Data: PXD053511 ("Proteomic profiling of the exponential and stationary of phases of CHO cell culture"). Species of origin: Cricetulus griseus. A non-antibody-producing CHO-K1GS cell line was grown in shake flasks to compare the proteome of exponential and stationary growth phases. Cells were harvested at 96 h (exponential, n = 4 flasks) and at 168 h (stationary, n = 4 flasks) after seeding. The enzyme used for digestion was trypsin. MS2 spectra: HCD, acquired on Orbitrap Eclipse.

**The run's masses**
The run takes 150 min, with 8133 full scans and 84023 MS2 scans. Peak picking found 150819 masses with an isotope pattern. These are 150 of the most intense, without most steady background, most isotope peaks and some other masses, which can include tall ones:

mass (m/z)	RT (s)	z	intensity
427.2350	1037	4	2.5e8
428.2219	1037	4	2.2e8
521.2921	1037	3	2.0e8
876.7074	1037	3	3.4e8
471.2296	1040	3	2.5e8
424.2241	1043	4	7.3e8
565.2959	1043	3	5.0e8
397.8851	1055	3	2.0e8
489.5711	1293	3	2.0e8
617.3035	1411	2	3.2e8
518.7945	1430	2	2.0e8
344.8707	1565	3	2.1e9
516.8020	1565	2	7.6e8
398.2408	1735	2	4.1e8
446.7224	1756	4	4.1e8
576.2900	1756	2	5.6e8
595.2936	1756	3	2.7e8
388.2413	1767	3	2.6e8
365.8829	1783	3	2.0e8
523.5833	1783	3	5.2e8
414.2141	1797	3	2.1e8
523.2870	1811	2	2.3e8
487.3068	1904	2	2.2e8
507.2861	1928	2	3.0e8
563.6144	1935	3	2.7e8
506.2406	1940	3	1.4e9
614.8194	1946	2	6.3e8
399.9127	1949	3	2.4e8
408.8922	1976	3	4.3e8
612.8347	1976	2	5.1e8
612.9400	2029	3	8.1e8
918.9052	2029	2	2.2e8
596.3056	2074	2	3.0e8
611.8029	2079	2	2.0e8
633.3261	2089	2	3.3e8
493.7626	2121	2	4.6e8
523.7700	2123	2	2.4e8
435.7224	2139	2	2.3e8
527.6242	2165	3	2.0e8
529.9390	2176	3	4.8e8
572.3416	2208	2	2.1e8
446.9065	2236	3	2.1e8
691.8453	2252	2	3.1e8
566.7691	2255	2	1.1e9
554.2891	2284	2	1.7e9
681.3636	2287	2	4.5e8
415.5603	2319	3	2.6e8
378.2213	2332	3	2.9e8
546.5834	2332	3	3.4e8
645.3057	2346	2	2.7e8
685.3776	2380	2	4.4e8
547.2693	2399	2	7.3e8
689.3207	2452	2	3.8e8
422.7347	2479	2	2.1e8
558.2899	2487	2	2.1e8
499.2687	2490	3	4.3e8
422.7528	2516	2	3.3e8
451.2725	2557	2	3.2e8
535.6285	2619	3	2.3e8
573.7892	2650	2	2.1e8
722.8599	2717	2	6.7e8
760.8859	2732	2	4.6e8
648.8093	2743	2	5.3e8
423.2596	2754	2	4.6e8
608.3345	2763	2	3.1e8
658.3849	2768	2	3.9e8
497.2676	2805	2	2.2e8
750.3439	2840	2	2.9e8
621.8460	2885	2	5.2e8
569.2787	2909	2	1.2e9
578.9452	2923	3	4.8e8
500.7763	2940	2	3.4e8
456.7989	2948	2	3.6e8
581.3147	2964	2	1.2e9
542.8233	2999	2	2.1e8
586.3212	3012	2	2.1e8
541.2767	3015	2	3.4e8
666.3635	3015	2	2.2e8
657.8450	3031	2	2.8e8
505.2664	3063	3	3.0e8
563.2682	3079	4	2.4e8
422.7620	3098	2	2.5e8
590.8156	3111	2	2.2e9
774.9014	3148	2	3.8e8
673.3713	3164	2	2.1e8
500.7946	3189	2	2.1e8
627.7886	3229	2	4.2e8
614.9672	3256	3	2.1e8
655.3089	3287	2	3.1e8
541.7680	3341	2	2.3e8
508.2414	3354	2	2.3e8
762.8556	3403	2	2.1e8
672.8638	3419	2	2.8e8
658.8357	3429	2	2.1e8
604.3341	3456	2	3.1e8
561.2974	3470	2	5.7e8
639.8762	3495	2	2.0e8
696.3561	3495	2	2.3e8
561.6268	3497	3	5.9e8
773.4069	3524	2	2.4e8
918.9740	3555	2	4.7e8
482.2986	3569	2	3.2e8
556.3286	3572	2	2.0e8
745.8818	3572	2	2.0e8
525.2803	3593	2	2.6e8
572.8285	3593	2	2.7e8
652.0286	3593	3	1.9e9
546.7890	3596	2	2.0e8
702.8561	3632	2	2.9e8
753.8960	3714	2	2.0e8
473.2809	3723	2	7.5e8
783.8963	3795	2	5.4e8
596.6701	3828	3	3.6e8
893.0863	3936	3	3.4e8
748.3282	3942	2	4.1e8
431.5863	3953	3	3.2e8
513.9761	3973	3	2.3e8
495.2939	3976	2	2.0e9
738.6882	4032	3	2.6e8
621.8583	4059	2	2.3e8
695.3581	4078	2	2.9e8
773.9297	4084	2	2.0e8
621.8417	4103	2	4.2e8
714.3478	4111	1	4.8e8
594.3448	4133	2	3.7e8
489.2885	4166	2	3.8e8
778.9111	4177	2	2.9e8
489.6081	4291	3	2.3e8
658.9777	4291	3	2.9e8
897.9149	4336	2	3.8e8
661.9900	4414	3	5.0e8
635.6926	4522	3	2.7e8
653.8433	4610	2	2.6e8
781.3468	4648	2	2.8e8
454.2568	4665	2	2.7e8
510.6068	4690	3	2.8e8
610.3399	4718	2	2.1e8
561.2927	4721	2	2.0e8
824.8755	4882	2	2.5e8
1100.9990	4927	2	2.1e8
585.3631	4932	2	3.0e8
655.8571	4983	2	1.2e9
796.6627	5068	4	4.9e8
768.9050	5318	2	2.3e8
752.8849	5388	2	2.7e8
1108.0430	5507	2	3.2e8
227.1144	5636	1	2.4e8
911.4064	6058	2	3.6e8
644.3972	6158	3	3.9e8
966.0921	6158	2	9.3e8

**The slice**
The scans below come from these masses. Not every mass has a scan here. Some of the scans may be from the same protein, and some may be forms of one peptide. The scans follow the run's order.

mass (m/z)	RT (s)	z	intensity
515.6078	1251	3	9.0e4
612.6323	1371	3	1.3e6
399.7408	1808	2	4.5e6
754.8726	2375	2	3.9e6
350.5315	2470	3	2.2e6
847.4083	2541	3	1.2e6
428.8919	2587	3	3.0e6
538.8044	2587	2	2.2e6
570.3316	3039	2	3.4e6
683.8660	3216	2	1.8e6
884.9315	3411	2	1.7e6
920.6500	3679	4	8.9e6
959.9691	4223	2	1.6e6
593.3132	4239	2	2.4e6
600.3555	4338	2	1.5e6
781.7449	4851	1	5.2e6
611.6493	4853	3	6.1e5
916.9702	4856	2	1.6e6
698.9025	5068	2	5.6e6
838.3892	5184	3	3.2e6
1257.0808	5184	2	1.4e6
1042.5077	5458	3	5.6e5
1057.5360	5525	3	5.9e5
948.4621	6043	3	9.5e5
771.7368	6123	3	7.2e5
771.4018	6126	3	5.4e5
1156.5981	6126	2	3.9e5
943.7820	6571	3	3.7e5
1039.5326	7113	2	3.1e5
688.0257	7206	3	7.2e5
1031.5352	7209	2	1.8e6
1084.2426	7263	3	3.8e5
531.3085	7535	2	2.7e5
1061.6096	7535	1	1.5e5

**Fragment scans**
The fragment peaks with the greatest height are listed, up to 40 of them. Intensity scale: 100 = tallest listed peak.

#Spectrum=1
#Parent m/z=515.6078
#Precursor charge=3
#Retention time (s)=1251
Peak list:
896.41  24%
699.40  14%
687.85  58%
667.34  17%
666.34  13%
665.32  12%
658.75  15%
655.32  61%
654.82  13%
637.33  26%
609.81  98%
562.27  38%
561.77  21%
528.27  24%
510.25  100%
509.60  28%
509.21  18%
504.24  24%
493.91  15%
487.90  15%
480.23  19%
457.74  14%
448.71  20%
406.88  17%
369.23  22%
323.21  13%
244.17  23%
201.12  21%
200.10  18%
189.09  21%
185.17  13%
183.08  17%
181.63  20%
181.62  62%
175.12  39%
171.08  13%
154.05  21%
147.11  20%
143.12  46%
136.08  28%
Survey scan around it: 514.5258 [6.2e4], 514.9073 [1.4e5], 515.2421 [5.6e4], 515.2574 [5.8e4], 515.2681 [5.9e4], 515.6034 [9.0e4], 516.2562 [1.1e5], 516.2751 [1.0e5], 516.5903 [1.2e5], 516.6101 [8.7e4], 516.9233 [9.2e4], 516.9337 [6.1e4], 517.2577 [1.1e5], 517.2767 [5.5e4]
Peak identities:
- y1, 147.11
- y11^2+, 637.33
- y12^2+, 687.85
- a2, 143.12
- a3, 244.17
- precursor-H2O^3+, 509.60
Putative IDs:
#1 GITNTQDQRPLSSK - 0.60
Protein: FAM111A (A0A8C2MV55), if the peptide is right

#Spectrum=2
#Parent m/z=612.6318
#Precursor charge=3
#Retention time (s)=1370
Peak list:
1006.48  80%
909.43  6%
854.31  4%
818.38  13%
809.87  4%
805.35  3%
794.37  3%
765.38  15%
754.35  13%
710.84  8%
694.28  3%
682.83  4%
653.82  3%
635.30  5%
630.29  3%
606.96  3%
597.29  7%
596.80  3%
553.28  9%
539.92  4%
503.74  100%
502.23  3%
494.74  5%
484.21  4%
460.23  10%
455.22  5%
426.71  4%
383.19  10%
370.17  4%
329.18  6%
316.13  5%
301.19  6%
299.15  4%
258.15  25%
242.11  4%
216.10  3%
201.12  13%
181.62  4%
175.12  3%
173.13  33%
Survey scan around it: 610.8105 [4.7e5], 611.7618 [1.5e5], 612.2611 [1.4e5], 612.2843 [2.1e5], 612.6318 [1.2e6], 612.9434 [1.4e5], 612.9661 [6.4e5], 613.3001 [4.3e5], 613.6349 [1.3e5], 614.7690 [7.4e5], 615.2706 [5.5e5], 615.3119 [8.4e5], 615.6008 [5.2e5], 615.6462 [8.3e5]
Peak identities:
- y1, 175.12
- y6, 460.23
- y7, 597.29
- y7^2+, 299.15
- y9, 765.38
- y9^2+, 383.19
- y10^2+, 426.71
- y11, 909.43
- y11^2+, 455.22
- y12, 1006.48
- y12^2+, 503.74
- y13^2+, 553.28
- y14^2+, 596.80
- y15^2+, 653.82
- y17^2+, 710.84
- y18^2+, 754.35
- y20^2+, 818.38
- b2, 201.12
- b3, 258.15
- b4, 329.18
- y12-H2O^2+, 494.74
- y20-NH3^2+, 809.87
- a2, 173.13
- a4, 301.19
- precursor-NH3^3+, 606.96
- int. GAS, 216.10
- int. PGS, 242.11
- int. SGGN, 316.13
Putative IDs:
#1 SLGASGGNSVPGSPAHGGGGGR - 0.99
Protein: Polyisoprenoid diphosphate/phosphate phosphohydrolase PLPP6 (Plpp6, A0A3L7HYQ7)

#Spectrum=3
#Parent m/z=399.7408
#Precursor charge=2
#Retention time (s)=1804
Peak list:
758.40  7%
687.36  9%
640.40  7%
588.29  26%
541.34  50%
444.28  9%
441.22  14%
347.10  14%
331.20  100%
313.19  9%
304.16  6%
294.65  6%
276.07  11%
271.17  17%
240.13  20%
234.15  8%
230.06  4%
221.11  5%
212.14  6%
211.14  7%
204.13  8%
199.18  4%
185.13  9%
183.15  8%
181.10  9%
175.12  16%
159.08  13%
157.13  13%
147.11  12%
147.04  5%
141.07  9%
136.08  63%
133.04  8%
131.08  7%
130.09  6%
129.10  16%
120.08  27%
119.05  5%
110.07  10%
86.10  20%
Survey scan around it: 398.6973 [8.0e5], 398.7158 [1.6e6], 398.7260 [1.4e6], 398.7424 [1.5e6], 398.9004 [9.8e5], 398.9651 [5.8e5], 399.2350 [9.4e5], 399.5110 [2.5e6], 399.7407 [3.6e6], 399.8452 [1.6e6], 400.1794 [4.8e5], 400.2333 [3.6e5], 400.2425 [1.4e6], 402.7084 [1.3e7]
Peak identities:
- y1, 147.11
- y2, 234.15
- y3, 331.20
- y4, 444.28
- y5, 541.34
- y5^2+, 271.17
- y6, 640.40
- b2, 159.08
- y1-H2O, 129.10
- y1-NH3, 130.09
- y3-H2O, 313.19
- b2-H2O, 141.07
- b3-H2O, 240.13
- a2, 131.08
- int. PL-CO, 183.15
- int. PL, 211.14
- immonium L/I, 86.10
Putative IDs:
#1 GTVPLPSK - 0.99
Protein: Cytochrome c oxidase assembly protein 15 (LOC100751499, G3IBW2)
Probably co-isolated: YC[+57.0215]DAVFHER/3 at m/z 399.51, with y1 175.12, y2 304.16, y3 441.22, y4 588.29, y5 687.36, y6 758.40

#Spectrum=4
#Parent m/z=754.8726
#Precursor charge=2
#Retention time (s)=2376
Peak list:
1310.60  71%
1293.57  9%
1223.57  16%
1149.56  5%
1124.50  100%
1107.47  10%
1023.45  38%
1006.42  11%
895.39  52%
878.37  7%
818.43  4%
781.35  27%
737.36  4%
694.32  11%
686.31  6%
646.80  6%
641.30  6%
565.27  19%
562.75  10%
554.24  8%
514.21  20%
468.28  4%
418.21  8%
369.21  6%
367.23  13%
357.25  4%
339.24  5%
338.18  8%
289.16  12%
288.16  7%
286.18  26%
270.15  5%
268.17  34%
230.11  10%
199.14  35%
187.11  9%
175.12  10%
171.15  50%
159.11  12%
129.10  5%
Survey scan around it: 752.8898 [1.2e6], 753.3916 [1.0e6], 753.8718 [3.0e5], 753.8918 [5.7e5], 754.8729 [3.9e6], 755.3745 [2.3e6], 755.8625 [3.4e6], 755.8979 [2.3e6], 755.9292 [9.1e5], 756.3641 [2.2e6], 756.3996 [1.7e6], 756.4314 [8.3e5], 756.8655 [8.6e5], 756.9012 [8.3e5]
Peak identities:
- y1, 175.12
- y2, 289.16
- y3, 418.21
- y4, 565.27
- y5, 694.32
- y6, 781.35
- y7, 895.39
- y8, 1023.45
- y9, 1124.50
- y9^2+, 562.75
- y10, 1223.57
- y11, 1310.60
- b2, 199.14
- b3, 286.18
- y7-NH3, 878.37
- y8-NH3, 1006.42
- y9-NH3, 1107.47
- y9-NH3^2+, 554.24
- y11-NH3, 1293.57
- y11-H2O^2+, 646.80
- b3-H2O, 268.17
- b4-H2O, 367.23
- b5-H2O, 468.28
- a2, 171.15
- int. VS-CO, 159.11
- int. VS, 187.11
- int. TQ, 230.11
- int. SVT-H2O, 270.15
- int. SVT, 288.16
Putative IDs:
#1 VVSVTQNSEFENR - 0.99
Protein: FAM111A (A0A8C2MV55)

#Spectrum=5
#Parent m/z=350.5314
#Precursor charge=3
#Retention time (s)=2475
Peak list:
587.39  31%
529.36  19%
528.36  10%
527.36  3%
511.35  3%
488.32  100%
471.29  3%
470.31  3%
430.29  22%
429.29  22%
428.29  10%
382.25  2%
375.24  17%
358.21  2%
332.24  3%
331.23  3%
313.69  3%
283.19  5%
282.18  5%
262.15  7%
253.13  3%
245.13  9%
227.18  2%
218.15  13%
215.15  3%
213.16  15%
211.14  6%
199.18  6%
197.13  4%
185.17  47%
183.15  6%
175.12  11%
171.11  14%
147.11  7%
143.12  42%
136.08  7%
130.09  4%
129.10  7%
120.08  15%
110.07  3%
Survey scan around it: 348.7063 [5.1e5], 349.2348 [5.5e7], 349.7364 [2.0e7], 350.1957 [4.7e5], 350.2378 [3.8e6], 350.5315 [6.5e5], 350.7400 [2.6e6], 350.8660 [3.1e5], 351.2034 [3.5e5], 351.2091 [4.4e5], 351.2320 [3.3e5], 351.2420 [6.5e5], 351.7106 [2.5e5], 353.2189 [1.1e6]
Peak identities:
- y1, 147.11
- y6^2+, 313.69
- y1-H2O, 129.10
- y1-NH3, 130.09
- y5-H2O, 471.29
- immonium H, 110.07
- immonium F, 120.08
- immonium Y, 136.08
Putative IDs:
#1 FYIHAIGTK - 0.65
Protein: FAM111A (A0A8C2MV55), if the peptide is right

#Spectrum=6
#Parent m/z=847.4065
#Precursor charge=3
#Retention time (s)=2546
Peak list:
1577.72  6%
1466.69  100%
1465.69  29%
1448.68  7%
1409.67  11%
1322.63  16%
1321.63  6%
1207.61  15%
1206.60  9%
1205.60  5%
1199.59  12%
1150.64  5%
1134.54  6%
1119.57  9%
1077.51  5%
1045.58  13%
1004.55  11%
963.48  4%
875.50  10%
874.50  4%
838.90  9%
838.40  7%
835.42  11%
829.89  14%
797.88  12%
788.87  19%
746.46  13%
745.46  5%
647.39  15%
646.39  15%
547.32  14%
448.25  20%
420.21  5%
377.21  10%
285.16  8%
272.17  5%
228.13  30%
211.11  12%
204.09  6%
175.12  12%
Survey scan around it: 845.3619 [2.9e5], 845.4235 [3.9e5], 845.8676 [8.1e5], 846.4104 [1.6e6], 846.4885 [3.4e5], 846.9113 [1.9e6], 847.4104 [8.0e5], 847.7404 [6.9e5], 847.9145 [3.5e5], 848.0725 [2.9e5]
Peak identities:
- y4, 420.21
- y9, 835.42
- y11, 963.48
- y13, 1077.51
- y14, 1134.54
- b17, 1577.72
Putative IDs:
#1 ASGLEGHVLQEGNNGGGGAGSTGLGSEK - 0.60
Protein: Coiled-coil domain-containing protein 80 (Ccdc80, A0A9J7JPC0), if the peptide is right
Probably co-isolated: VQGSDSDEEVVVATTR/2 at m/z 846.41, with y1 175.12, b2 228.13, b3 285.16, y3 377.21, y4 448.25, y5 547.32, y6 646.39, y7 745.46, y8 874.50, y11 1205.60

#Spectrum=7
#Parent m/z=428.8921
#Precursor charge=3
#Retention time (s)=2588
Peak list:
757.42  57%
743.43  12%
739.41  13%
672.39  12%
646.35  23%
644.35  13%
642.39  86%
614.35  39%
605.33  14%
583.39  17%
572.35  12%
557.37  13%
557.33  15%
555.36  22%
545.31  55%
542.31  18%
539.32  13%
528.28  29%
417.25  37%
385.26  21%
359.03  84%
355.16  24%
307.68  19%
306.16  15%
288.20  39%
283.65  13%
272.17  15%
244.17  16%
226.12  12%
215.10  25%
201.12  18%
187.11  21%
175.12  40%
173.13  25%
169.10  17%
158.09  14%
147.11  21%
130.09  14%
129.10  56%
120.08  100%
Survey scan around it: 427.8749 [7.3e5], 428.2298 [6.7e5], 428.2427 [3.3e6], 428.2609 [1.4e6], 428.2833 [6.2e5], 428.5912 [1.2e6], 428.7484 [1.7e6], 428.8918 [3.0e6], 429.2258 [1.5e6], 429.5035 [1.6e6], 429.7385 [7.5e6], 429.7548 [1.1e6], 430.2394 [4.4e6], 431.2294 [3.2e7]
Peak identities:
- y1, 175.12
- y2, 288.20
- y3, 417.25
- y4, 545.31
- y5, 646.35
- y1-NH3, 158.09
- y4-NH3, 528.28
- immonium F, 120.08
Putative IDs:
#1 FKDTFTQELR - 0.98
Protein: Ncbp2 antisense 2 (head to head) (Ncbp2as2, A0A061I745)
Probably co-isolated: VDSGLLPR/2 at m/z 428.75, with b2 215.10, y2 272.17, y3 385.26, y5 555.36, y6 642.39, y7 757.42

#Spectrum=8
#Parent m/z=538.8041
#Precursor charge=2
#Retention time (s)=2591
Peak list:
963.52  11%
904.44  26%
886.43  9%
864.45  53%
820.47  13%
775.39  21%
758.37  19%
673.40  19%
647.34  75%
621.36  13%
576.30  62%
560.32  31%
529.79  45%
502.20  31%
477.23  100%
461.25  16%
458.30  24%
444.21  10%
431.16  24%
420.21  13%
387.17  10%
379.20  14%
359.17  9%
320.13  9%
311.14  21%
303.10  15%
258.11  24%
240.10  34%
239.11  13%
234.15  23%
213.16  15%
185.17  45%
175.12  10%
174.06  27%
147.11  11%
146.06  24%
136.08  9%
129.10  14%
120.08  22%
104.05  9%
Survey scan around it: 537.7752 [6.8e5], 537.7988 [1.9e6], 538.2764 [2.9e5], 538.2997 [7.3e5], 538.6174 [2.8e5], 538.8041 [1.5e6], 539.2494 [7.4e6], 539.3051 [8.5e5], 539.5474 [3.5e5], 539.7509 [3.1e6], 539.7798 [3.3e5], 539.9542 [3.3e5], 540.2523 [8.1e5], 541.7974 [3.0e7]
Peak identities:
- y1, 147.11
- y4, 458.30
- y5, 621.36
- y7, 864.45
- y8, 963.52
- b2, 213.16
- y1-H2O, 129.10
- a2, 185.17
- immonium Y, 136.08
Putative IDs:
#1 IVNEYPTLK - 0.99
Protein: FAM111A (A0A8C2MV55)
Probably co-isolated: QGAFLVNTAR/2 at m/z 538.80, with y1 175.12, y4 461.25, y5 560.32, y6 673.40, y7 820.47

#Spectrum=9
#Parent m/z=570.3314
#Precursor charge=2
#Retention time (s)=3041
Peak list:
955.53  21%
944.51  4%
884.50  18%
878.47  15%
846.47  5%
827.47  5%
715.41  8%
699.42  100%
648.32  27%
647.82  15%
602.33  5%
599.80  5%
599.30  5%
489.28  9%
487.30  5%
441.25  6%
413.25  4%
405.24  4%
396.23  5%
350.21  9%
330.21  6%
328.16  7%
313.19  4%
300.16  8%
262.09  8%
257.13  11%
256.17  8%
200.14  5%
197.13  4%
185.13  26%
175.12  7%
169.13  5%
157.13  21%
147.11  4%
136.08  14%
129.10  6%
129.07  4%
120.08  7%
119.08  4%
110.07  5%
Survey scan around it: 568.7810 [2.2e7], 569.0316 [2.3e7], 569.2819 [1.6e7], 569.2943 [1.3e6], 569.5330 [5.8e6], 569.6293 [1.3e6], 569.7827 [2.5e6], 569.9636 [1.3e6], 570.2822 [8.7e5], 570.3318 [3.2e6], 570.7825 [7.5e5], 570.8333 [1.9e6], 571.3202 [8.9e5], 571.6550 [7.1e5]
Peak identities:
- y1, 175.12
- y5, 489.28
- y7, 699.42
- y7^2+, 350.21
- y8, 827.47
- y9, 884.50
- y10, 955.53
- b2, 185.13
- b3, 256.17
- b4, 313.19
- b5, 441.25
- y8-H2O^2+, 405.24
- a2, 157.13
- a5, 413.25
- int. AG, 129.07
- int. AGQ, 257.13
- int. GQPL, 396.23
Putative IDs:
#1 ALAGQPLGSLGR - 0.99
Protein: Ncbp2 antisense 2 (head to head) (Ncbp2as2, A0A061I745)

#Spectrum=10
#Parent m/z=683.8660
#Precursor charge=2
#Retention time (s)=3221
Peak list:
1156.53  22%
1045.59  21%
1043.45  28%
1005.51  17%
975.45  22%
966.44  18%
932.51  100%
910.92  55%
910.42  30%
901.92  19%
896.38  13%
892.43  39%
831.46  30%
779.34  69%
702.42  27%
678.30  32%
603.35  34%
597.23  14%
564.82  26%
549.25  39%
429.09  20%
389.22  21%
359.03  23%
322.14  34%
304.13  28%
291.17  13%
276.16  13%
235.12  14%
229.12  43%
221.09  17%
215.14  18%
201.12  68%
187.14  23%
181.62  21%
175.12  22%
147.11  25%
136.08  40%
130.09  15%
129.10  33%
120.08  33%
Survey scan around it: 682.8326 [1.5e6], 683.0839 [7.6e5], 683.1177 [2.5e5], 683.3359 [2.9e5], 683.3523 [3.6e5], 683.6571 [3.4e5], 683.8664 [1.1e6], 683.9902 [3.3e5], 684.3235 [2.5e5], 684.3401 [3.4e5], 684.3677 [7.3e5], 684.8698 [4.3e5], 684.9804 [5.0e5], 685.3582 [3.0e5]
Peak identities:
- y1, 147.11
- y3, 291.17
- y6, 603.35
- y7, 702.42
- y8, 831.46
- y9, 932.51
- y10, 1045.59
- b2, 221.09
- b3, 322.14
- y1-H2O, 129.10
- y1-NH3, 130.09
- y11-H2O^2+, 564.82
- b3-H2O, 304.13
- immonium Y, 136.08
Putative IDs:
#1 YGTITEVALQSGK - 0.99
Protein: Cytochrome c oxidase assembly protein 15 (LOC100751499, G3IBW2)

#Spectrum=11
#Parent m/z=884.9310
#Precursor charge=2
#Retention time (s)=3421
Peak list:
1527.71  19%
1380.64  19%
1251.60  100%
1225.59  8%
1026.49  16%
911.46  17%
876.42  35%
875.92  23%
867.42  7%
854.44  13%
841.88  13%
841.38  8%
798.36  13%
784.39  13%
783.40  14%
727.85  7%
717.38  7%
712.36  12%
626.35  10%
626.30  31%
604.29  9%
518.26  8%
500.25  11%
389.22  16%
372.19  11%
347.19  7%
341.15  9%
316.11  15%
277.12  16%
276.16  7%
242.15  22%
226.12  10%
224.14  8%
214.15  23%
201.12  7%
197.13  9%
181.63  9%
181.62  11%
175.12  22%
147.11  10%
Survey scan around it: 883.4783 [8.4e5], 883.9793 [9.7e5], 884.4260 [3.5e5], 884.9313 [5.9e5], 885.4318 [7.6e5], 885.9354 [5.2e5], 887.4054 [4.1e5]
Peak identities:
- y1, 175.12
- y6, 712.36
- y7, 783.40
- y8, 911.46
- y9, 1026.49
- y11, 1251.60
- y11^2+, 626.30
- y12, 1380.64
- y13, 1527.71
- b2, 242.15
- b3, 389.22
- b4, 518.26
- b2-H2O, 224.14
- b3-NH3, 372.19
- b4-H2O, 500.25
- b7-NH3, 841.38
- a2, 214.15
- precursor-H2O^2+, 875.92
- precursor-NH3^2+, 876.42
- int. PQ, 226.12
- int. FE, 277.12
- int. PQD, 341.15
Putative IDs:
#1 QLFEPQDQASTSYVR - 0.99
Protein: FAM111A (A0A8C2MV55)

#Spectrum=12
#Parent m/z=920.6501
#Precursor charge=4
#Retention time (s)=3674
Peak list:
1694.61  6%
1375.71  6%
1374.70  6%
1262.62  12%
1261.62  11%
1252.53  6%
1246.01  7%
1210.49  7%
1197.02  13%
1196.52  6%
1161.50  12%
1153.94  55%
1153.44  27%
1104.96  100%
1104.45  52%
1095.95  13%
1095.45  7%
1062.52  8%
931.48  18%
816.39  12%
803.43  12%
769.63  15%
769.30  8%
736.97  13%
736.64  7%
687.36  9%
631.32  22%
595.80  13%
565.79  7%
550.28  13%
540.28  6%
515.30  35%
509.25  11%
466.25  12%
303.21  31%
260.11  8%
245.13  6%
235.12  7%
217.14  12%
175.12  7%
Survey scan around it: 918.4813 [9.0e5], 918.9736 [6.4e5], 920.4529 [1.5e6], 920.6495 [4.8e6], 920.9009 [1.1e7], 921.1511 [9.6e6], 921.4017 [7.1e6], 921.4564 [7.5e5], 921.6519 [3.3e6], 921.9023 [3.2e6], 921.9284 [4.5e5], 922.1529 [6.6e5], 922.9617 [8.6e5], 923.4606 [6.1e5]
Peak identities:
- y1, 175.12
- y2, 303.21
- y4, 515.30
- y7, 816.39
- y20^2+, 1153.44
- y20^3+, 769.30
- b2, 245.13
- b5, 550.28
- b8, 803.43
- b9, 931.48
- b9^2+, 466.25
- b10, 1062.52
- b11^2+, 595.80
- b12, 1261.62
- b12^2+, 631.32
- b13, 1374.70
- y20-H3PO4^2+, 1104.45
- y22-H3PO4^2+, 1196.52
- a2, 217.14
- int. PH, 235.12
- int. QM, 260.11
- y20^3+ iso1, 769.63
- y20-H3PO4^2+ iso1, 1104.96
- y20^2+ iso1, 1153.94
- y22-H3PO4^2+ iso1, 1197.02
- b12 iso1, 1262.62
- b13 iso1, 1375.71
Putative IDs:
#1 MLPHAPGVQMQAIPEDAVHEES[+79.9663]GDEDGEDPDKR - 0.70
Protein: Histone deacetylase 2 (Hdac2, A0A9J7FE54), if the peptide is right

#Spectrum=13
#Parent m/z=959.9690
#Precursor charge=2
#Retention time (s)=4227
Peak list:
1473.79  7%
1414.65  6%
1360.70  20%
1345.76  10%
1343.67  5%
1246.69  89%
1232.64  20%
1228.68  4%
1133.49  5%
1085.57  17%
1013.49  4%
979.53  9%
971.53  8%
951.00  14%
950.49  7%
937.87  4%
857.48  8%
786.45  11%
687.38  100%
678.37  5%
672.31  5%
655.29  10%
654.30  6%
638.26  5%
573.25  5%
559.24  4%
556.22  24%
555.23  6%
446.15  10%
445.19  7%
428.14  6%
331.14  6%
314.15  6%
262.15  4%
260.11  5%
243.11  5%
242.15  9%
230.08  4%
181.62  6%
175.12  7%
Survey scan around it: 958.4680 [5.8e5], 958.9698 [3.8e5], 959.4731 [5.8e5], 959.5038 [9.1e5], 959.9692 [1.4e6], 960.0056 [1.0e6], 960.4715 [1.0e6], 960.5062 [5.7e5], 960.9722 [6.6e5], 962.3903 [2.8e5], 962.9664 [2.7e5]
Peak identities:
- y1, 175.12
- y2, 262.15
- y6, 687.38
- y7, 786.45
- y8, 857.48
- y9, 971.53
- y10, 1085.57
- y11, 1232.64
- y12, 1360.70
- y13, 1473.79
- b2, 230.08
- b4, 446.15
- b5, 559.24
- b10, 1133.49
- y12-NH3, 1343.67
- b4-H2O, 428.14
- int. IQ, 242.15
Putative IDs:
#1 DNSEIQFNNAVPTNLSR - 0.99
Protein: Mitochondrial tRNA methylthiotransferase CDK5RAP1 (H671_6g15521, A0A061I2F2)

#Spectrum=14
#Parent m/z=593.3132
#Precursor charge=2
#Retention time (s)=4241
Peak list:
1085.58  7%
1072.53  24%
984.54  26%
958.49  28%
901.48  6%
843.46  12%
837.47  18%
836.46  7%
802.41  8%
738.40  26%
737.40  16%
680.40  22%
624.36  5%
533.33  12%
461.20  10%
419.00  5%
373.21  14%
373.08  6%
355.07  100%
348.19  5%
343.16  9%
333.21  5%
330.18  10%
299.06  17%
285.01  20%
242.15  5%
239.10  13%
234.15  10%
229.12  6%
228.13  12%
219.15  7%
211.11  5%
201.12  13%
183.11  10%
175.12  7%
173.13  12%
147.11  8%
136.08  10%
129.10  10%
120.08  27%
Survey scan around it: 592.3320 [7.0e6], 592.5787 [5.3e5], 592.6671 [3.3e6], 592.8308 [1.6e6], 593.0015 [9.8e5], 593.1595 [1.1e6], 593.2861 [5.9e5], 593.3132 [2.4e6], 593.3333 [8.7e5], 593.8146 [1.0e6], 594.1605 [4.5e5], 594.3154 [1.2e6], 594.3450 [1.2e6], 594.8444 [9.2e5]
Peak identities:
- y1, 147.11
- y2, 234.15
- y3, 333.21
- y5, 533.33
- y6, 680.40
- y7, 843.46
- y8, 958.49
- y9, 1072.53
- b2, 228.13
- b3, 343.16
- y1-H2O, 129.10
- b2-NH3, 211.11
- int. FSL-H2O, 330.18
- int. FSL, 348.19
- immonium F, 120.08
- immonium Y, 136.08
Putative IDs:
#1 INDYFSLVSK - 0.99
Protein: FAM111A (A0A8C2MV55)

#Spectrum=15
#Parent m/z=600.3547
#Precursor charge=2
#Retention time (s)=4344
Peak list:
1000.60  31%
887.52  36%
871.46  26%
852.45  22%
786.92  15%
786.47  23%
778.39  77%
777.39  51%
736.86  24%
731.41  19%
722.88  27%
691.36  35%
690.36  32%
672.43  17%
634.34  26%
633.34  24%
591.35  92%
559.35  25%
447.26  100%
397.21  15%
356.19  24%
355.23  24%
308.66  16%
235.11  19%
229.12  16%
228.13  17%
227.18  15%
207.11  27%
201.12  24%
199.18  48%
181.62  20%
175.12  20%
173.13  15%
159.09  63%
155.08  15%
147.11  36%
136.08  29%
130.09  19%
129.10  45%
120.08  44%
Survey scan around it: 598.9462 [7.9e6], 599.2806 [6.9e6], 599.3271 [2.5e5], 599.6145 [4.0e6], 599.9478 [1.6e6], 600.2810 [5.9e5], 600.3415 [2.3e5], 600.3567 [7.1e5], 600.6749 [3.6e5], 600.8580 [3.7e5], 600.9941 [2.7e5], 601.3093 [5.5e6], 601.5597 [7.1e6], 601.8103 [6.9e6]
Peak identities:
- y1, 147.11
- y5, 559.35
- y6, 672.43
- y7, 786.47
- y8, 887.52
- y9, 1000.60
- y1-H2O, 129.10
- y1-NH3, 130.09
- b4-NH3, 397.21
- precursor-H2O^2+, 591.35
Putative IDs:
#1 QALTNLGEILK - 0.99
Protein: 2-iminobutanoate/2-iminopropanoate deaminase (Rida, A0A9J7K1U6)

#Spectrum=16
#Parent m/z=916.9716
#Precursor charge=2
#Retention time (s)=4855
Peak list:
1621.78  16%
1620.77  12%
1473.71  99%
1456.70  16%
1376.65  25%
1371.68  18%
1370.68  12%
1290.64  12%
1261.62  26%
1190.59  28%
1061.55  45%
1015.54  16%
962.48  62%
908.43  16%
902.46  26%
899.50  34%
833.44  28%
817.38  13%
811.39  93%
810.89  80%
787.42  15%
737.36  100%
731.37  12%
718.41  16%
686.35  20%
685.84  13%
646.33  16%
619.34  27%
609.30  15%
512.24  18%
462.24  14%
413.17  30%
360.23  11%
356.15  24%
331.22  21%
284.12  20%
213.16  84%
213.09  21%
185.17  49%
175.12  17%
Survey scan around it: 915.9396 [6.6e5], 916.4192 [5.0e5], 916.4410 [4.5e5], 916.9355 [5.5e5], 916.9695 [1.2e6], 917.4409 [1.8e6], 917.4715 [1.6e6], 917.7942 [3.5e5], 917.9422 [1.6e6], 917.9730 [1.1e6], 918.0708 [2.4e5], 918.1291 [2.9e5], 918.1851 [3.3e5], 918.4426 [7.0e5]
Peak identities:
- y6, 619.34
- y7, 718.41
- y8, 833.44
- y9, 962.48
- y10, 1061.55
- y11, 1190.59
- y12, 1261.62
- y13, 1376.65
- y14, 1473.71
- y14^2+, 737.36
- y15, 1620.77
- y15^2+, 810.89
- b2, 213.16
- b3, 360.23
- y14-NH3, 1456.70
- a2, 185.17
- int. PD, 213.09
- int. PDA, 284.12
- int. PDAE, 413.17
- int. PDAEV, 512.24
- y15^2+ iso1, 811.39
- y15 iso1, 1621.78
Putative IDs:
#1 VIFPDAEVEDVTNSGLK - 0.99
Protein: Mitochondrial tRNA methylthiotransferase CDK5RAP1 (H671_6g15521, A0A061I2F2)

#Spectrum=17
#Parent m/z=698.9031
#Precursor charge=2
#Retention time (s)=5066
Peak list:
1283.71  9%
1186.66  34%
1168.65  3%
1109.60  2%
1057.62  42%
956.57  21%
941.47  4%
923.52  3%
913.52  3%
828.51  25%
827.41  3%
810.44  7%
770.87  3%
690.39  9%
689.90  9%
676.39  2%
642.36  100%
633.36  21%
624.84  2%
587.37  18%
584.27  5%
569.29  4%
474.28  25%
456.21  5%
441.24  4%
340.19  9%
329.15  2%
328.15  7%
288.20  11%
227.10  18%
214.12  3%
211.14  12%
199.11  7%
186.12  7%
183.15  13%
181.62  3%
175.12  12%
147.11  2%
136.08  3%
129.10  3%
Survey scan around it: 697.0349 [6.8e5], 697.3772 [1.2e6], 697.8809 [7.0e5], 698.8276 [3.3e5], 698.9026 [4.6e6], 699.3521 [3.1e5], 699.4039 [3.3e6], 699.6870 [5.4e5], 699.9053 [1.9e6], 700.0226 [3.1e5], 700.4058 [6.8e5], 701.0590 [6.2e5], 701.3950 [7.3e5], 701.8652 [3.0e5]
Peak identities:
- y1, 175.12
- y2, 288.20
- y3, 474.28
- y4, 587.37
- y6, 828.51
- y7, 956.57
- y8, 1057.62
- y9, 1186.66
- y10, 1283.71
- y10^2+, 642.36
- b2, 211.14
- b3, 340.19
- b4, 441.24
- b5, 569.29
- b7, 810.44
- b8, 923.52
- b9, 1109.60
- y9-H2O, 1168.65
- y10-H2O^2+, 633.36
- a2, 183.15
- precursor-H2O^2+, 689.90
- precursor-NH3^2+, 690.39
- int. PE-CO, 199.11
- int. PE, 227.10
- int. PET, 328.15
- int. PETQ, 456.21
- int. PETQQ, 584.27
Putative IDs:
#1 LPETQQLLWLR - 0.99
Protein: Cytochrome c oxidase assembly protein 15 (LOC100751499, G3IBW2)

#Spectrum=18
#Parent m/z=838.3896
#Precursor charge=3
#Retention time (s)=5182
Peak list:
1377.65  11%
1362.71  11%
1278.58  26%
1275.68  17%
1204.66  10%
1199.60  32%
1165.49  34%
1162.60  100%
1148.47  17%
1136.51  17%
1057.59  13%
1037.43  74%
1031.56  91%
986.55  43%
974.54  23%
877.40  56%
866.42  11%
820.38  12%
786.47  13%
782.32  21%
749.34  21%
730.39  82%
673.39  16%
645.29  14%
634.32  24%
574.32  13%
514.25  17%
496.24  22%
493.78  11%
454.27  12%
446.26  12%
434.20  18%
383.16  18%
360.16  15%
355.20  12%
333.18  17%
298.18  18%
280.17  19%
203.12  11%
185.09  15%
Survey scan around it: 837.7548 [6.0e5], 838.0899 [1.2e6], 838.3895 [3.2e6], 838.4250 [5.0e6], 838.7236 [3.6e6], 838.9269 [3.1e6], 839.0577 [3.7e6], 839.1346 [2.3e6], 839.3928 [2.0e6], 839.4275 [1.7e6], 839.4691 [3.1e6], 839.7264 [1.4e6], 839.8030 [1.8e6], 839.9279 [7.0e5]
Peak identities:
- y4, 434.20
- y6, 634.32
- y7, 749.34
- y8, 820.38
- y9, 877.40
- y11, 1165.49
- y12, 1278.58
- y13, 1377.65
- y17^2+, 866.42
- b3, 360.16
- b6, 782.32
- b10, 1136.51
- y11-NH3, 1148.47
- a2, 203.12
- int. PSAV, 355.20
- int. PSAVV, 454.27
Putative IDs:
#1 VMEMYQPSAVVLQC[+57.0215]GADSLSGDR - 0.99
Protein: Histone deacetylase 2 (Hdac2, A0A9J7FE54)
Probably co-isolated: TDPSIMGGMIVQIGEK/2 at m/z 838.43, with y3 333.18, y4 446.26, b5 514.25, y5 574.32, b6 645.29, y6 673.39, y7 786.47, y9 974.54, y10 1031.56, y11 1162.60, y12 1275.68, y13 1362.71

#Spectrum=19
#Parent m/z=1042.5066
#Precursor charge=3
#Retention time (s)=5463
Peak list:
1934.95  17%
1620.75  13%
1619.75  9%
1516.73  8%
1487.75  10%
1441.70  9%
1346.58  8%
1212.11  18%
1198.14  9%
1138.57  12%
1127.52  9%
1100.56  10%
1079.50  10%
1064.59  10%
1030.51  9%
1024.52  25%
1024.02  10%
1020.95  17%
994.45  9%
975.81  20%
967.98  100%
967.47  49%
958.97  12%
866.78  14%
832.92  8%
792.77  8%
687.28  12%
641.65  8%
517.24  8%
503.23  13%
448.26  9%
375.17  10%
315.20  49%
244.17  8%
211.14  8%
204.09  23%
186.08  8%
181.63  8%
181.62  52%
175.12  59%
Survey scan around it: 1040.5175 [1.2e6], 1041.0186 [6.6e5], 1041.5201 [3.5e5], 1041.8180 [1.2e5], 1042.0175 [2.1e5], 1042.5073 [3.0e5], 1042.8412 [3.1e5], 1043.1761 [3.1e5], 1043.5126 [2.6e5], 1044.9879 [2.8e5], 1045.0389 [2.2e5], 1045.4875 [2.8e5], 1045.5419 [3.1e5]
Peak identities: no ion series assigned
Putative IDs: no reliable match

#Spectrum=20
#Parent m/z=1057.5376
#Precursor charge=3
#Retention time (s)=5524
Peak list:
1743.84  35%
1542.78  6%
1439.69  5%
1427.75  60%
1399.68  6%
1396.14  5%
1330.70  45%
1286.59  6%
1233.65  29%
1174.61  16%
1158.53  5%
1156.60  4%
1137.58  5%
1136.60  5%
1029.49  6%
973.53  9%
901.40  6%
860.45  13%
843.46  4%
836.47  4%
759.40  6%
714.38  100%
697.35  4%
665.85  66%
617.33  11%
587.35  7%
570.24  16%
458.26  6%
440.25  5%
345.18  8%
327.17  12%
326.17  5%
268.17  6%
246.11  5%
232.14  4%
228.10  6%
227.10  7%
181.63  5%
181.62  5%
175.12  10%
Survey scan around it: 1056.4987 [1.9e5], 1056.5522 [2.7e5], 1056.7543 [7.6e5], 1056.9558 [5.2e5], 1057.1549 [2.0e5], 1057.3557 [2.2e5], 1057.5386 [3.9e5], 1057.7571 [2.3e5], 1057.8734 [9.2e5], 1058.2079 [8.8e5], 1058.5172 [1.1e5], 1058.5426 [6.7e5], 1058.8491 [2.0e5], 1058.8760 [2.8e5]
Peak identities:
- y1, 175.12
- y2, 232.14
- y5, 587.35
- y7, 759.40
- y8, 860.45
- y9, 973.53
- y10, 1136.60
- y11, 1233.65
- y11^2+, 617.33
- y12, 1330.70
- y12^2+, 665.85
- y13, 1427.75
- y13^2+, 714.38
- y14, 1542.78
- b3, 246.11
- b4, 345.18
- b5, 458.26
- b8, 843.46
- b11, 1174.61
- b16, 1743.84
- b3-H2O, 228.10
- b4-H2O, 327.17
- b5-H2O, 440.25
- b7-H2O, 697.35
- b11-H2O, 1156.60
- int. PE, 227.10
- int. PEV, 326.17
- int. PEVED, 570.24
Putative IDs:
#1 SASVLQEKPSFPEVEDPPPYLTGDELLGR - 0.99
Protein: Mitochondrial tRNA methylthiotransferase CDK5RAP1 (H671_6g15521, A0A061I2F2)

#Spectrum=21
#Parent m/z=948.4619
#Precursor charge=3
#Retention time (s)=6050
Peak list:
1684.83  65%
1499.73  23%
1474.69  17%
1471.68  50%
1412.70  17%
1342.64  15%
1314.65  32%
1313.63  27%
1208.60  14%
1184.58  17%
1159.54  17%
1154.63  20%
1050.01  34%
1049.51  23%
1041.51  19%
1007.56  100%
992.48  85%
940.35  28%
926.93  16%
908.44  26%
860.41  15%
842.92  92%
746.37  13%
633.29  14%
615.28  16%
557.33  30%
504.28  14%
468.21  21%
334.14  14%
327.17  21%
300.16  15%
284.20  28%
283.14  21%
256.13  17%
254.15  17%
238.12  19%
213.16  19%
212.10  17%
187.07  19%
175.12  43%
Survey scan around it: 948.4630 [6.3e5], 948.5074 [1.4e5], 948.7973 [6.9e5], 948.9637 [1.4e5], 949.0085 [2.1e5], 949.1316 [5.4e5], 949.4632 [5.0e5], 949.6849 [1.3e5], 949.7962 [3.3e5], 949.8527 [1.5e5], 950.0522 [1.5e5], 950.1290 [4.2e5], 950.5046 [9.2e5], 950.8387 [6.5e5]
Peak identities:
- y1, 175.12
- y9, 1007.56
- y9^2+, 504.28
- y10, 1154.63
- y12, 1474.69
- y14, 1684.83
- y14^2+, 842.92
- y15^2+, 908.44
- y17^2+, 992.48
- y18^2+, 1049.51
- b2, 187.07
- b3, 300.16
- b6, 633.29
- b7, 746.37
- b8, 860.41
- b11, 1159.54
- b5-H2O, 468.21
- b6-H2O, 615.28
- int. NP, 212.10
- int. VL, 213.16
- int. NPA, 283.14
- int. EGF, 334.14
- y18^2+ iso1, 1050.01
Putative IDs:
#1 EGIEGFINPAMPLC[+57.0215]C[+57.0215]FPEGSHVLIR - 0.99
Protein: FAM111A (A0A8C2MV55)

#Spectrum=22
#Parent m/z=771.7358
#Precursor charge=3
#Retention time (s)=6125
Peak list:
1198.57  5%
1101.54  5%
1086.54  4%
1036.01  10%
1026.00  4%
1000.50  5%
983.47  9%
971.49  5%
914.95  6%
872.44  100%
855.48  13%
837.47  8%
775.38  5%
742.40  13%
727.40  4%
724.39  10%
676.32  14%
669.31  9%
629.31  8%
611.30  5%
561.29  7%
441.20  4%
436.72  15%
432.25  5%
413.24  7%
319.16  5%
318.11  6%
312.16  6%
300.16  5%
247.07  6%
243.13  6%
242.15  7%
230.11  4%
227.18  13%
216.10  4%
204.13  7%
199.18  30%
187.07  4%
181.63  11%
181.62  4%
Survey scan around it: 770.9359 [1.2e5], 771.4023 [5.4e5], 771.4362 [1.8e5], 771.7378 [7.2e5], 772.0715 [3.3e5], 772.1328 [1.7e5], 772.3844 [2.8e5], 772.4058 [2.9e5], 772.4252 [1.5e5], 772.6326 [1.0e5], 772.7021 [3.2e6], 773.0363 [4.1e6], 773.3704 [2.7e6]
Peak identities:
- y2, 204.13
- y3, 319.16
- y4, 432.25
- y5, 561.29
- y6, 676.32
- y7, 775.38
- y8, 872.44
- y8^2+, 436.72
- y9, 1000.50
- y10, 1101.54
- b2, 227.18
- b4, 413.24
- b7, 742.40
- b8, 855.48
- y9-NH3, 983.47
- y11-NH3, 1198.57
- b7-H2O, 724.39
- b8-H2O, 837.47
- a2, 199.18
- int. GE, 187.07
- int. NT, 216.10
- int. TQ, 230.11
- int. EL, 243.13
- int. IGE, 300.16
- int. PVD, 312.16
- int. PVDE, 441.20
- int. PVDELD, 669.31
Putative IDs:
#1 LIGELDTIIENTQPVDELDGK with an M+1 precursor - 0.99
Protein: FAM111A (A0A8C2MV55)

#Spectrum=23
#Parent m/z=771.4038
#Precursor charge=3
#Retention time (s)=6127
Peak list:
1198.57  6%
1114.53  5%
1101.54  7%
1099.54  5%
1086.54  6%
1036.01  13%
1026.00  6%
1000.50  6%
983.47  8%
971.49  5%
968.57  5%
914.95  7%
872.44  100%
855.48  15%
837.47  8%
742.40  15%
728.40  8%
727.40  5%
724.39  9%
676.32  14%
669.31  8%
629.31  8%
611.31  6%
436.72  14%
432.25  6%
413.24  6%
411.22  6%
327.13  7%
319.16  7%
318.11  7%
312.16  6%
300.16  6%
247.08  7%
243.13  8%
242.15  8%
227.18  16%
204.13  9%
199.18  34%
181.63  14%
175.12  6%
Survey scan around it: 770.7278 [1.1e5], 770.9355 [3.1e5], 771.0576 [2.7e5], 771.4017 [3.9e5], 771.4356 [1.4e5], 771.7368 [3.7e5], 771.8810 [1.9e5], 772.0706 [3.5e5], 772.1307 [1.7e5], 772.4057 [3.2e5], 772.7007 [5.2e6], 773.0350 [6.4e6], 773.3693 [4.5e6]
Peak identities:
- y2, 204.13
- y3, 319.16
- y4, 432.25
- y6, 676.32
- y8, 872.44
- y8^2+, 436.72
- y9, 1000.50
- y10, 1101.54
- b2, 227.18
- b4, 413.24
- b7, 742.40
- b8, 855.48
- b9, 968.57
- y9-NH3, 983.47
- y11-NH3, 1198.57
- b7-H2O, 724.39
- b8-H2O, 837.47
- a2, 199.18
- int. EL, 243.13
- int. IGE, 300.16
- int. PVD, 312.16
- int. PVDELD, 669.31
Putative IDs:
#1 LIGELDTIIENTQPVDELDGK - 0.99
Protein: FAM111A (A0A8C2MV55)

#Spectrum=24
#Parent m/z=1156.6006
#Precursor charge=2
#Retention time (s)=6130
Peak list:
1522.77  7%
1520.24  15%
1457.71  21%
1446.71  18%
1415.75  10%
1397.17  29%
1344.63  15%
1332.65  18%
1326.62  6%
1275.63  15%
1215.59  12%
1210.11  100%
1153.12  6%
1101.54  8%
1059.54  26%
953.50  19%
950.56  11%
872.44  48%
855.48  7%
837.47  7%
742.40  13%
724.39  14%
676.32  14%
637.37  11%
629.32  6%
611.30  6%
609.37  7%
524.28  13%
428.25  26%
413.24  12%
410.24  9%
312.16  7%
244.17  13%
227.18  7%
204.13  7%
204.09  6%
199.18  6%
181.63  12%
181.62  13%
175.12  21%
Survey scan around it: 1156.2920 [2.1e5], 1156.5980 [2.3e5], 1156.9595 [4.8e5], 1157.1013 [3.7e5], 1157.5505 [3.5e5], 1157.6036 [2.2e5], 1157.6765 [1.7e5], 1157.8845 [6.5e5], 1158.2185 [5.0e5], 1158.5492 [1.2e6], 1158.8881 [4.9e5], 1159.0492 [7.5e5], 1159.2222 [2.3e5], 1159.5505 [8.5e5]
Same neutral mass as scan 23, in a different charge state and at about the same time. Shared peaks include scan 23's b2, b4, b7, b8, y2, y6, y8 and y10.
Peak identities:
- y2, 204.13
- y6, 676.32
- y8, 872.44
- y10, 1101.54
- y11, 1215.59
- y12, 1344.63
- y13, 1457.71
- b2, 227.18
- b4, 413.24
- b7, 742.40
- b8, 855.48
- y12-H2O, 1326.62
- b7-H2O, 724.39
- b8-H2O, 837.47
- b9-H2O, 950.56
- a2, 199.18
- int. PVD, 312.16
Putative IDs:
#1 LIGELDTIIENTQPVDELDGK - 0.99
Protein: FAM111A (A0A8C2MV55)

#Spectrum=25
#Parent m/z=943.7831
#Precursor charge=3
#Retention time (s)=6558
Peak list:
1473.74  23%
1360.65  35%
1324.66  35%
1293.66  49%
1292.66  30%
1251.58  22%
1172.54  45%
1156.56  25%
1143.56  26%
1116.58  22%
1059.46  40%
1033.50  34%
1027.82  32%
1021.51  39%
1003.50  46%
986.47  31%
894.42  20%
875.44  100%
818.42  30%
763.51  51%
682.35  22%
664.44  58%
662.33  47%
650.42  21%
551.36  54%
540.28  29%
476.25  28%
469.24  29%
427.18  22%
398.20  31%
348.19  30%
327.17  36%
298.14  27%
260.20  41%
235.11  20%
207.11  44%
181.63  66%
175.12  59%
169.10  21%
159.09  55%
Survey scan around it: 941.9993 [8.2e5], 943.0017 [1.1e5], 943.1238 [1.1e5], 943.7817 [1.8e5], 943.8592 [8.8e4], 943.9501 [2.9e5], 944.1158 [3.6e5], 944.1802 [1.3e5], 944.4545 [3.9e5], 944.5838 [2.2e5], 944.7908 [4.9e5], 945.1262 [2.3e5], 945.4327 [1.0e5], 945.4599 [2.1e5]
Peak identities: no ion series assigned
Putative IDs: no reliable match

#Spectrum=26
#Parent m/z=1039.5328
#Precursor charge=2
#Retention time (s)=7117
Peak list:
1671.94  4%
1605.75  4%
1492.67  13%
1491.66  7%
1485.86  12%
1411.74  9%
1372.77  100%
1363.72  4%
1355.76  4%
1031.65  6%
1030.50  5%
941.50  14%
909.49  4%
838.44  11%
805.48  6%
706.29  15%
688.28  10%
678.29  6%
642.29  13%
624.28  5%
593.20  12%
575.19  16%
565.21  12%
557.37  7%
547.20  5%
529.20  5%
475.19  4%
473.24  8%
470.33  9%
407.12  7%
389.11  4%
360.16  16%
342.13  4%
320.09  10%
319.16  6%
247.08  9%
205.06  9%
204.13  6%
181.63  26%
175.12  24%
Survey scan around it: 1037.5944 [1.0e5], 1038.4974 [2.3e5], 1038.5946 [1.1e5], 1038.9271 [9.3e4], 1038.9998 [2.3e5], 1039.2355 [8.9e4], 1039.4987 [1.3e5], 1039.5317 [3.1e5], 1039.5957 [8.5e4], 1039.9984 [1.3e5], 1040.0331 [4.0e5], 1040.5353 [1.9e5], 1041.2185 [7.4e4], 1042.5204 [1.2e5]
Peak identities:
- y4, 470.33
- y5, 557.37
- y7, 805.48
- y9, 1031.65
- y12, 1372.77
- y13, 1485.86
- y14, 1671.94
- b2, 205.06
- b3, 320.09
- b4, 407.12
- b5, 593.20
- b6, 706.29
- y12-NH3, 1355.76
- b4-H2O, 389.11
- b5-CH4SO, 529.20
- b5-H2O, 575.19
- b6-CH4SO, 642.29
- b6-H2O, 688.28
- a5, 565.21
- a6, 678.29
- int. PED, 342.13
Putative IDs:
#1 M[+15.9949]GDSWIPEDLLTFSPILK - 0.99
Protein: Cytochrome c oxidase assembly protein 15 (LOC100751499, G3IBW2)

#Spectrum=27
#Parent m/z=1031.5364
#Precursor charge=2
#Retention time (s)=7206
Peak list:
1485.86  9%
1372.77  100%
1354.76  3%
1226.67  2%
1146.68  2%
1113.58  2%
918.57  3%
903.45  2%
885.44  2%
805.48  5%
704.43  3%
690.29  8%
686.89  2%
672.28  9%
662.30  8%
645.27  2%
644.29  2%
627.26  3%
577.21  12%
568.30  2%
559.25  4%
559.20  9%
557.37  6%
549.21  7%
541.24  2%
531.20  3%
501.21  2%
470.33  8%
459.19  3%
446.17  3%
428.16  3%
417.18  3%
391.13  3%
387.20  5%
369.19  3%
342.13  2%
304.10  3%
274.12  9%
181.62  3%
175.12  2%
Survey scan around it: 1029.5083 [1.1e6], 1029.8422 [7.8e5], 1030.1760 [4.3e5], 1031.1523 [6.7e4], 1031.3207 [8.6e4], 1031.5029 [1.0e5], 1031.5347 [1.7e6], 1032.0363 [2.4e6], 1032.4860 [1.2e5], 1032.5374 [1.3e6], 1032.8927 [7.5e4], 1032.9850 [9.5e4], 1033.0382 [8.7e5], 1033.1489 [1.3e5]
Compared with scan 26, the neutral mass is about 15.99 Da lighter. Shared peaks include scan 26's y4, y5, y7, y12 and y13. Moved by the same mass: scan 26's b3 to 304.10, b4 to 391.13, b5 to 577.21, b6 to 690.29.
Peak identities:
- y4, 470.33
- y5, 557.37
- y6, 704.43
- y7, 805.48
- y8, 918.57
- y10, 1146.68
- y12, 1372.77
- y12^2+, 686.89
- y13, 1485.86
- b3, 304.10
- b4, 391.13
- b5, 577.21
- b6, 690.29
- y12-H2O, 1354.76
- b5-H2O, 559.20
- b6-H2O, 672.28
- a5, 549.21
- a6, 662.30
- int. SW, 274.12
- int. PED, 342.13
- int. SWI-H2O, 369.19
- int. SWI, 387.20
- int. GDSW, 446.17
- int. PEDLL, 568.30
Putative IDs:
#1 MGDSWIPEDLLTFSPILK - 0.99
Protein: Cytochrome c oxidase assembly protein 15 (LOC100751499, G3IBW2)

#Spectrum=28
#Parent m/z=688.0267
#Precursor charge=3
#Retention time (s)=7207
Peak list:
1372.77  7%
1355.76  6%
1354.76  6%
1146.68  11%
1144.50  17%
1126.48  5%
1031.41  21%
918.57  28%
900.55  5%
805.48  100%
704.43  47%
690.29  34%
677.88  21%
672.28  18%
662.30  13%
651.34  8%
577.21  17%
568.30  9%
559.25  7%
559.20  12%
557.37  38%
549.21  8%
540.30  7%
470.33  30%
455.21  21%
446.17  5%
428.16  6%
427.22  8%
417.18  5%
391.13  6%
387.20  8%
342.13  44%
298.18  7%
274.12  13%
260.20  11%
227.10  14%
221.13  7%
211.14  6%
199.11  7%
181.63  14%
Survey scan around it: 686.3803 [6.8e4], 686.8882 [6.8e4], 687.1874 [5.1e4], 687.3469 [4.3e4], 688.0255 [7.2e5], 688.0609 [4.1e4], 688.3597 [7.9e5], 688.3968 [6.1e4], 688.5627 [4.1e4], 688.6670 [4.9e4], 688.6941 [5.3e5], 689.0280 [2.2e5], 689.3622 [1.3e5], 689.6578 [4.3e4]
The same neutral mass as scan 27, at another charge and at about the same time. Shared peaks include scan 27's b6, y4, y5, y6, y7, y8, y10 and y12.
Peak identities:
- y2, 260.20
- y4, 470.33
- y5, 557.37
- y6, 704.43
- y7, 805.48
- y8, 918.57
- y10, 1146.68
- y12, 1372.77
- b4, 391.13
- b5, 577.21
- b6, 690.29
- b9, 1031.41
- b10, 1144.50
- y8-H2O, 900.55
- y12-H2O, 1354.76
- y12-H2O^2+, 677.88
- b5-H2O, 559.20
- b6-H2O, 672.28
- b10-H2O, 1126.48
- a5, 549.21
- a6, 662.30
- int. PE-CO, 199.11
- int. IP, 211.14
- int. PE, 227.10
- int. SW, 274.12
- int. SPI, 298.18
- int. PED, 342.13
- int. SWI, 387.20
- int. GDSW, 446.17
- int. IPED, 455.21
- int. PEDLL, 568.30
- y12-H2O iso1, 1355.76
Putative IDs:
#1 MGDSWIPEDLLTFSPILK - 0.99
Protein: Cytochrome c oxidase assembly protein 15 (LOC100751499, G3IBW2)

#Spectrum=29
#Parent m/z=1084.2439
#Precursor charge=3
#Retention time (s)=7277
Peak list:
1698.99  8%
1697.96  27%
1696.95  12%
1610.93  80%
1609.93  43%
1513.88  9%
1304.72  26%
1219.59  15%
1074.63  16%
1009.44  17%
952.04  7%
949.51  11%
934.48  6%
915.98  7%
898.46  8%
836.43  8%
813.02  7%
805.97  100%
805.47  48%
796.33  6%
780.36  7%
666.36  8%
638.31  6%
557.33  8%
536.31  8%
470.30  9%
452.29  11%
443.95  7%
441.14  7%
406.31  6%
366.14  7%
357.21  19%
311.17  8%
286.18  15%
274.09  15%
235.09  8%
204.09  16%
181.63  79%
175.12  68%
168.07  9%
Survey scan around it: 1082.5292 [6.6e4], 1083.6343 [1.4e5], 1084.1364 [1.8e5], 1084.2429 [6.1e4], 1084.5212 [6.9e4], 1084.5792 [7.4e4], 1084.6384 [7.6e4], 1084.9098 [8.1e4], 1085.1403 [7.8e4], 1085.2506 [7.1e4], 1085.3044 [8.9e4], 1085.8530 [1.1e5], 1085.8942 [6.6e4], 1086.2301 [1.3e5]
Peak identities: no ion series assigned
Putative IDs: none found

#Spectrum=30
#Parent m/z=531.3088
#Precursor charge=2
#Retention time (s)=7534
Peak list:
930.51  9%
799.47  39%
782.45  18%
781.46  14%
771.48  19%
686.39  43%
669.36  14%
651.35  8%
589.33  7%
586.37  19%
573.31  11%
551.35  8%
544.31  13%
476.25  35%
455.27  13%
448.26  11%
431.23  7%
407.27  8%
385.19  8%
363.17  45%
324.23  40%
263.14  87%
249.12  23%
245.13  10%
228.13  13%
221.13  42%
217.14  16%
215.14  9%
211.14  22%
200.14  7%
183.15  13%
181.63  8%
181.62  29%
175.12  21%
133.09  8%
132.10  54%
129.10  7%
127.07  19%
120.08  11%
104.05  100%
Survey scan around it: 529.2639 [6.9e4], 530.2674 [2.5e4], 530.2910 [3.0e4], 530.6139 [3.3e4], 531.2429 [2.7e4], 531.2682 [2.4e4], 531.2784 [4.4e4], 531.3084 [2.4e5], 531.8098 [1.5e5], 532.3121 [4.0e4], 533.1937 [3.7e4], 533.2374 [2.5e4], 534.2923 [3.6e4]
Peak identities:
- y1, 132.10
- y2, 263.14
- y5, 586.37
- b2, 249.12
- b3, 363.17
- b4, 476.25
- b5, 573.31
- b6, 686.39
- b7, 799.47
- b8, 930.51
- y2-H2O, 245.13
- b6-NH3, 669.36
- b7-H2O, 781.46
- b7-NH3, 782.45
- a2, 221.13
- a4, 448.26
- a7, 771.48
- int. LP-CO, 183.15
- int. NL-CO, 200.14
- int. LP, 211.14
- int. NL, 228.13
- int. LPL, 324.23
- int. PLLM, 455.27
- immonium M, 104.05
- immonium F, 120.08
Putative IDs:
#1 TFNLPLLML - 0.99
Protein: Histone deacetylase 2 (Hdac2, A0A9J7FE54)

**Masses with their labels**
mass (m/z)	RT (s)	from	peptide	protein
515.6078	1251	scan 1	GITNTQDQRPLSSK (uncertain)	FAM111A (A0A8C2MV55), if the peptide is right
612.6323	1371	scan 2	SLGASGGNSVPGSPAHGGGGGR	Plpp6
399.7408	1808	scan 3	GTVPLPSK	Cytochrome c oxidase assembly protein 15 (G3IBW2)
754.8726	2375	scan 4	VVSVTQNSEFENR	FAM111A (A0A8C2MV55)
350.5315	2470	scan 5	FYIHAIGTK (uncertain)	FAM111A (A0A8C2MV55), if the peptide is right
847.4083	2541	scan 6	ASGLEGHVLQEGNNGGGGAGSTGLGSEK (uncertain)	Ccdc80, if the peptide is right
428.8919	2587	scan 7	FKDTFTQELR	Ncbp2as2
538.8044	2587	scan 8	IVNEYPTLK	FAM111A (A0A8C2MV55)
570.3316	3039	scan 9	ALAGQPLGSLGR	Ncbp2as2
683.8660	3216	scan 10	YGTITEVALQSGK	Cytochrome c oxidase assembly protein 15 (G3IBW2)
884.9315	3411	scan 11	QLFEPQDQASTSYVR	FAM111A (A0A8C2MV55)
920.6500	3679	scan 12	MLPHAPGVQMQAIPEDAVHEES[+79.9663]GDEDGEDPDKR (uncertain)	Hdac2, if the peptide is right
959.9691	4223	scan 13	DNSEIQFNNAVPTNLSR	Mitochondrial tRNA methylthiotransferase CDK5RAP1 (A0A061I2F2)
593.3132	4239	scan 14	INDYFSLVSK	FAM111A (A0A8C2MV55)
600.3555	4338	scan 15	QALTNLGEILK	Rida
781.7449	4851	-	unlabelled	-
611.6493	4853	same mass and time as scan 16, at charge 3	VIFPDAEVEDVTNSGLK	Mitochondrial tRNA methylthiotransferase CDK5RAP1 (A0A061I2F2)
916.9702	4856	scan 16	VIFPDAEVEDVTNSGLK	Mitochondrial tRNA methylthiotransferase CDK5RAP1 (A0A061I2F2)
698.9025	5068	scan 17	LPETQQLLWLR	Cytochrome c oxidase assembly protein 15 (G3IBW2)
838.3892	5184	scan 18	VMEMYQPSAVVLQC[+57.0215]GADSLSGDR	Hdac2
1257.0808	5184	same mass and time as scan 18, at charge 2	VMEMYQPSAVVLQC[+57.0215]GADSLSGDR	Hdac2
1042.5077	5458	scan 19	unlabelled	-
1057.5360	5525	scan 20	SASVLQEKPSFPEVEDPPPYLTGDELLGR	Mitochondrial tRNA methylthiotransferase CDK5RAP1 (A0A061I2F2)
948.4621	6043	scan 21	EGIEGFINPAMPLC[+57.0215]C[+57.0215]FPEGSHVLIR	FAM111A (A0A8C2MV55)
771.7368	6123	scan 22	LIGELDTIIENTQPVDELDGK with an M+1 precursor	FAM111A (A0A8C2MV55)
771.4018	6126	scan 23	LIGELDTIIENTQPVDELDGK	FAM111A (A0A8C2MV55)
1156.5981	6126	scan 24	LIGELDTIIENTQPVDELDGK	FAM111A (A0A8C2MV55)
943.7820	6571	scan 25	unlabelled	-
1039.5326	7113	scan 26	M[+15.9949]GDSWIPEDLLTFSPILK	Cytochrome c oxidase assembly protein 15 (G3IBW2)
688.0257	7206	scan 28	MGDSWIPEDLLTFSPILK	Cytochrome c oxidase assembly protein 15 (G3IBW2)
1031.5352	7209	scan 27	MGDSWIPEDLLTFSPILK	Cytochrome c oxidase assembly protein 15 (G3IBW2)
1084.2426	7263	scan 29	unlabelled	-
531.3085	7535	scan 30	TFNLPLLML	Hdac2
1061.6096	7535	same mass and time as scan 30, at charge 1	TFNLPLLML	Hdac2

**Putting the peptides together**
- Scans 3, 10, 17, 26, 27 and 28: 4 peptides of Cytochrome c oxidase assembly protein 15 (LOC100751499, G3IBW2). These scans cover residues 46-66, 254-264 and 299-316 of its 413 residues.
- Scans 4, 8, 11, 14, 21, 22, 23 and 24: 6 peptides of FAM111A (A0A8C2MV55). These scans cover residues 21-30, 132-156, 169-183, 239-259, 273-285 and 294-302 of its 425 residues. Scans 1 and 5 may belong here too.
- Scans 7 and 9: 2 peptides of Ncbp2 antisense 2 (head to head) (Ncbp2as2, A0A061I745). These scans cover residues 53-64 and 69-78 of its 99 residues.
- Scans 13, 16 and 20: 3 peptides of Mitochondrial tRNA methylthiotransferase CDK5RAP1 (H671_6g15521, A0A061I2F2). These scans cover residues 72-100, 311-327 and 535-551 of its 722 residues.
- Scans 18 and 30: 2 peptides of Histone deacetylase 2 (Hdac2, A0A9J7FE54). These scans cover residues 249-271 and 291-299 of its 488 residues. Scan 12 may belong here too.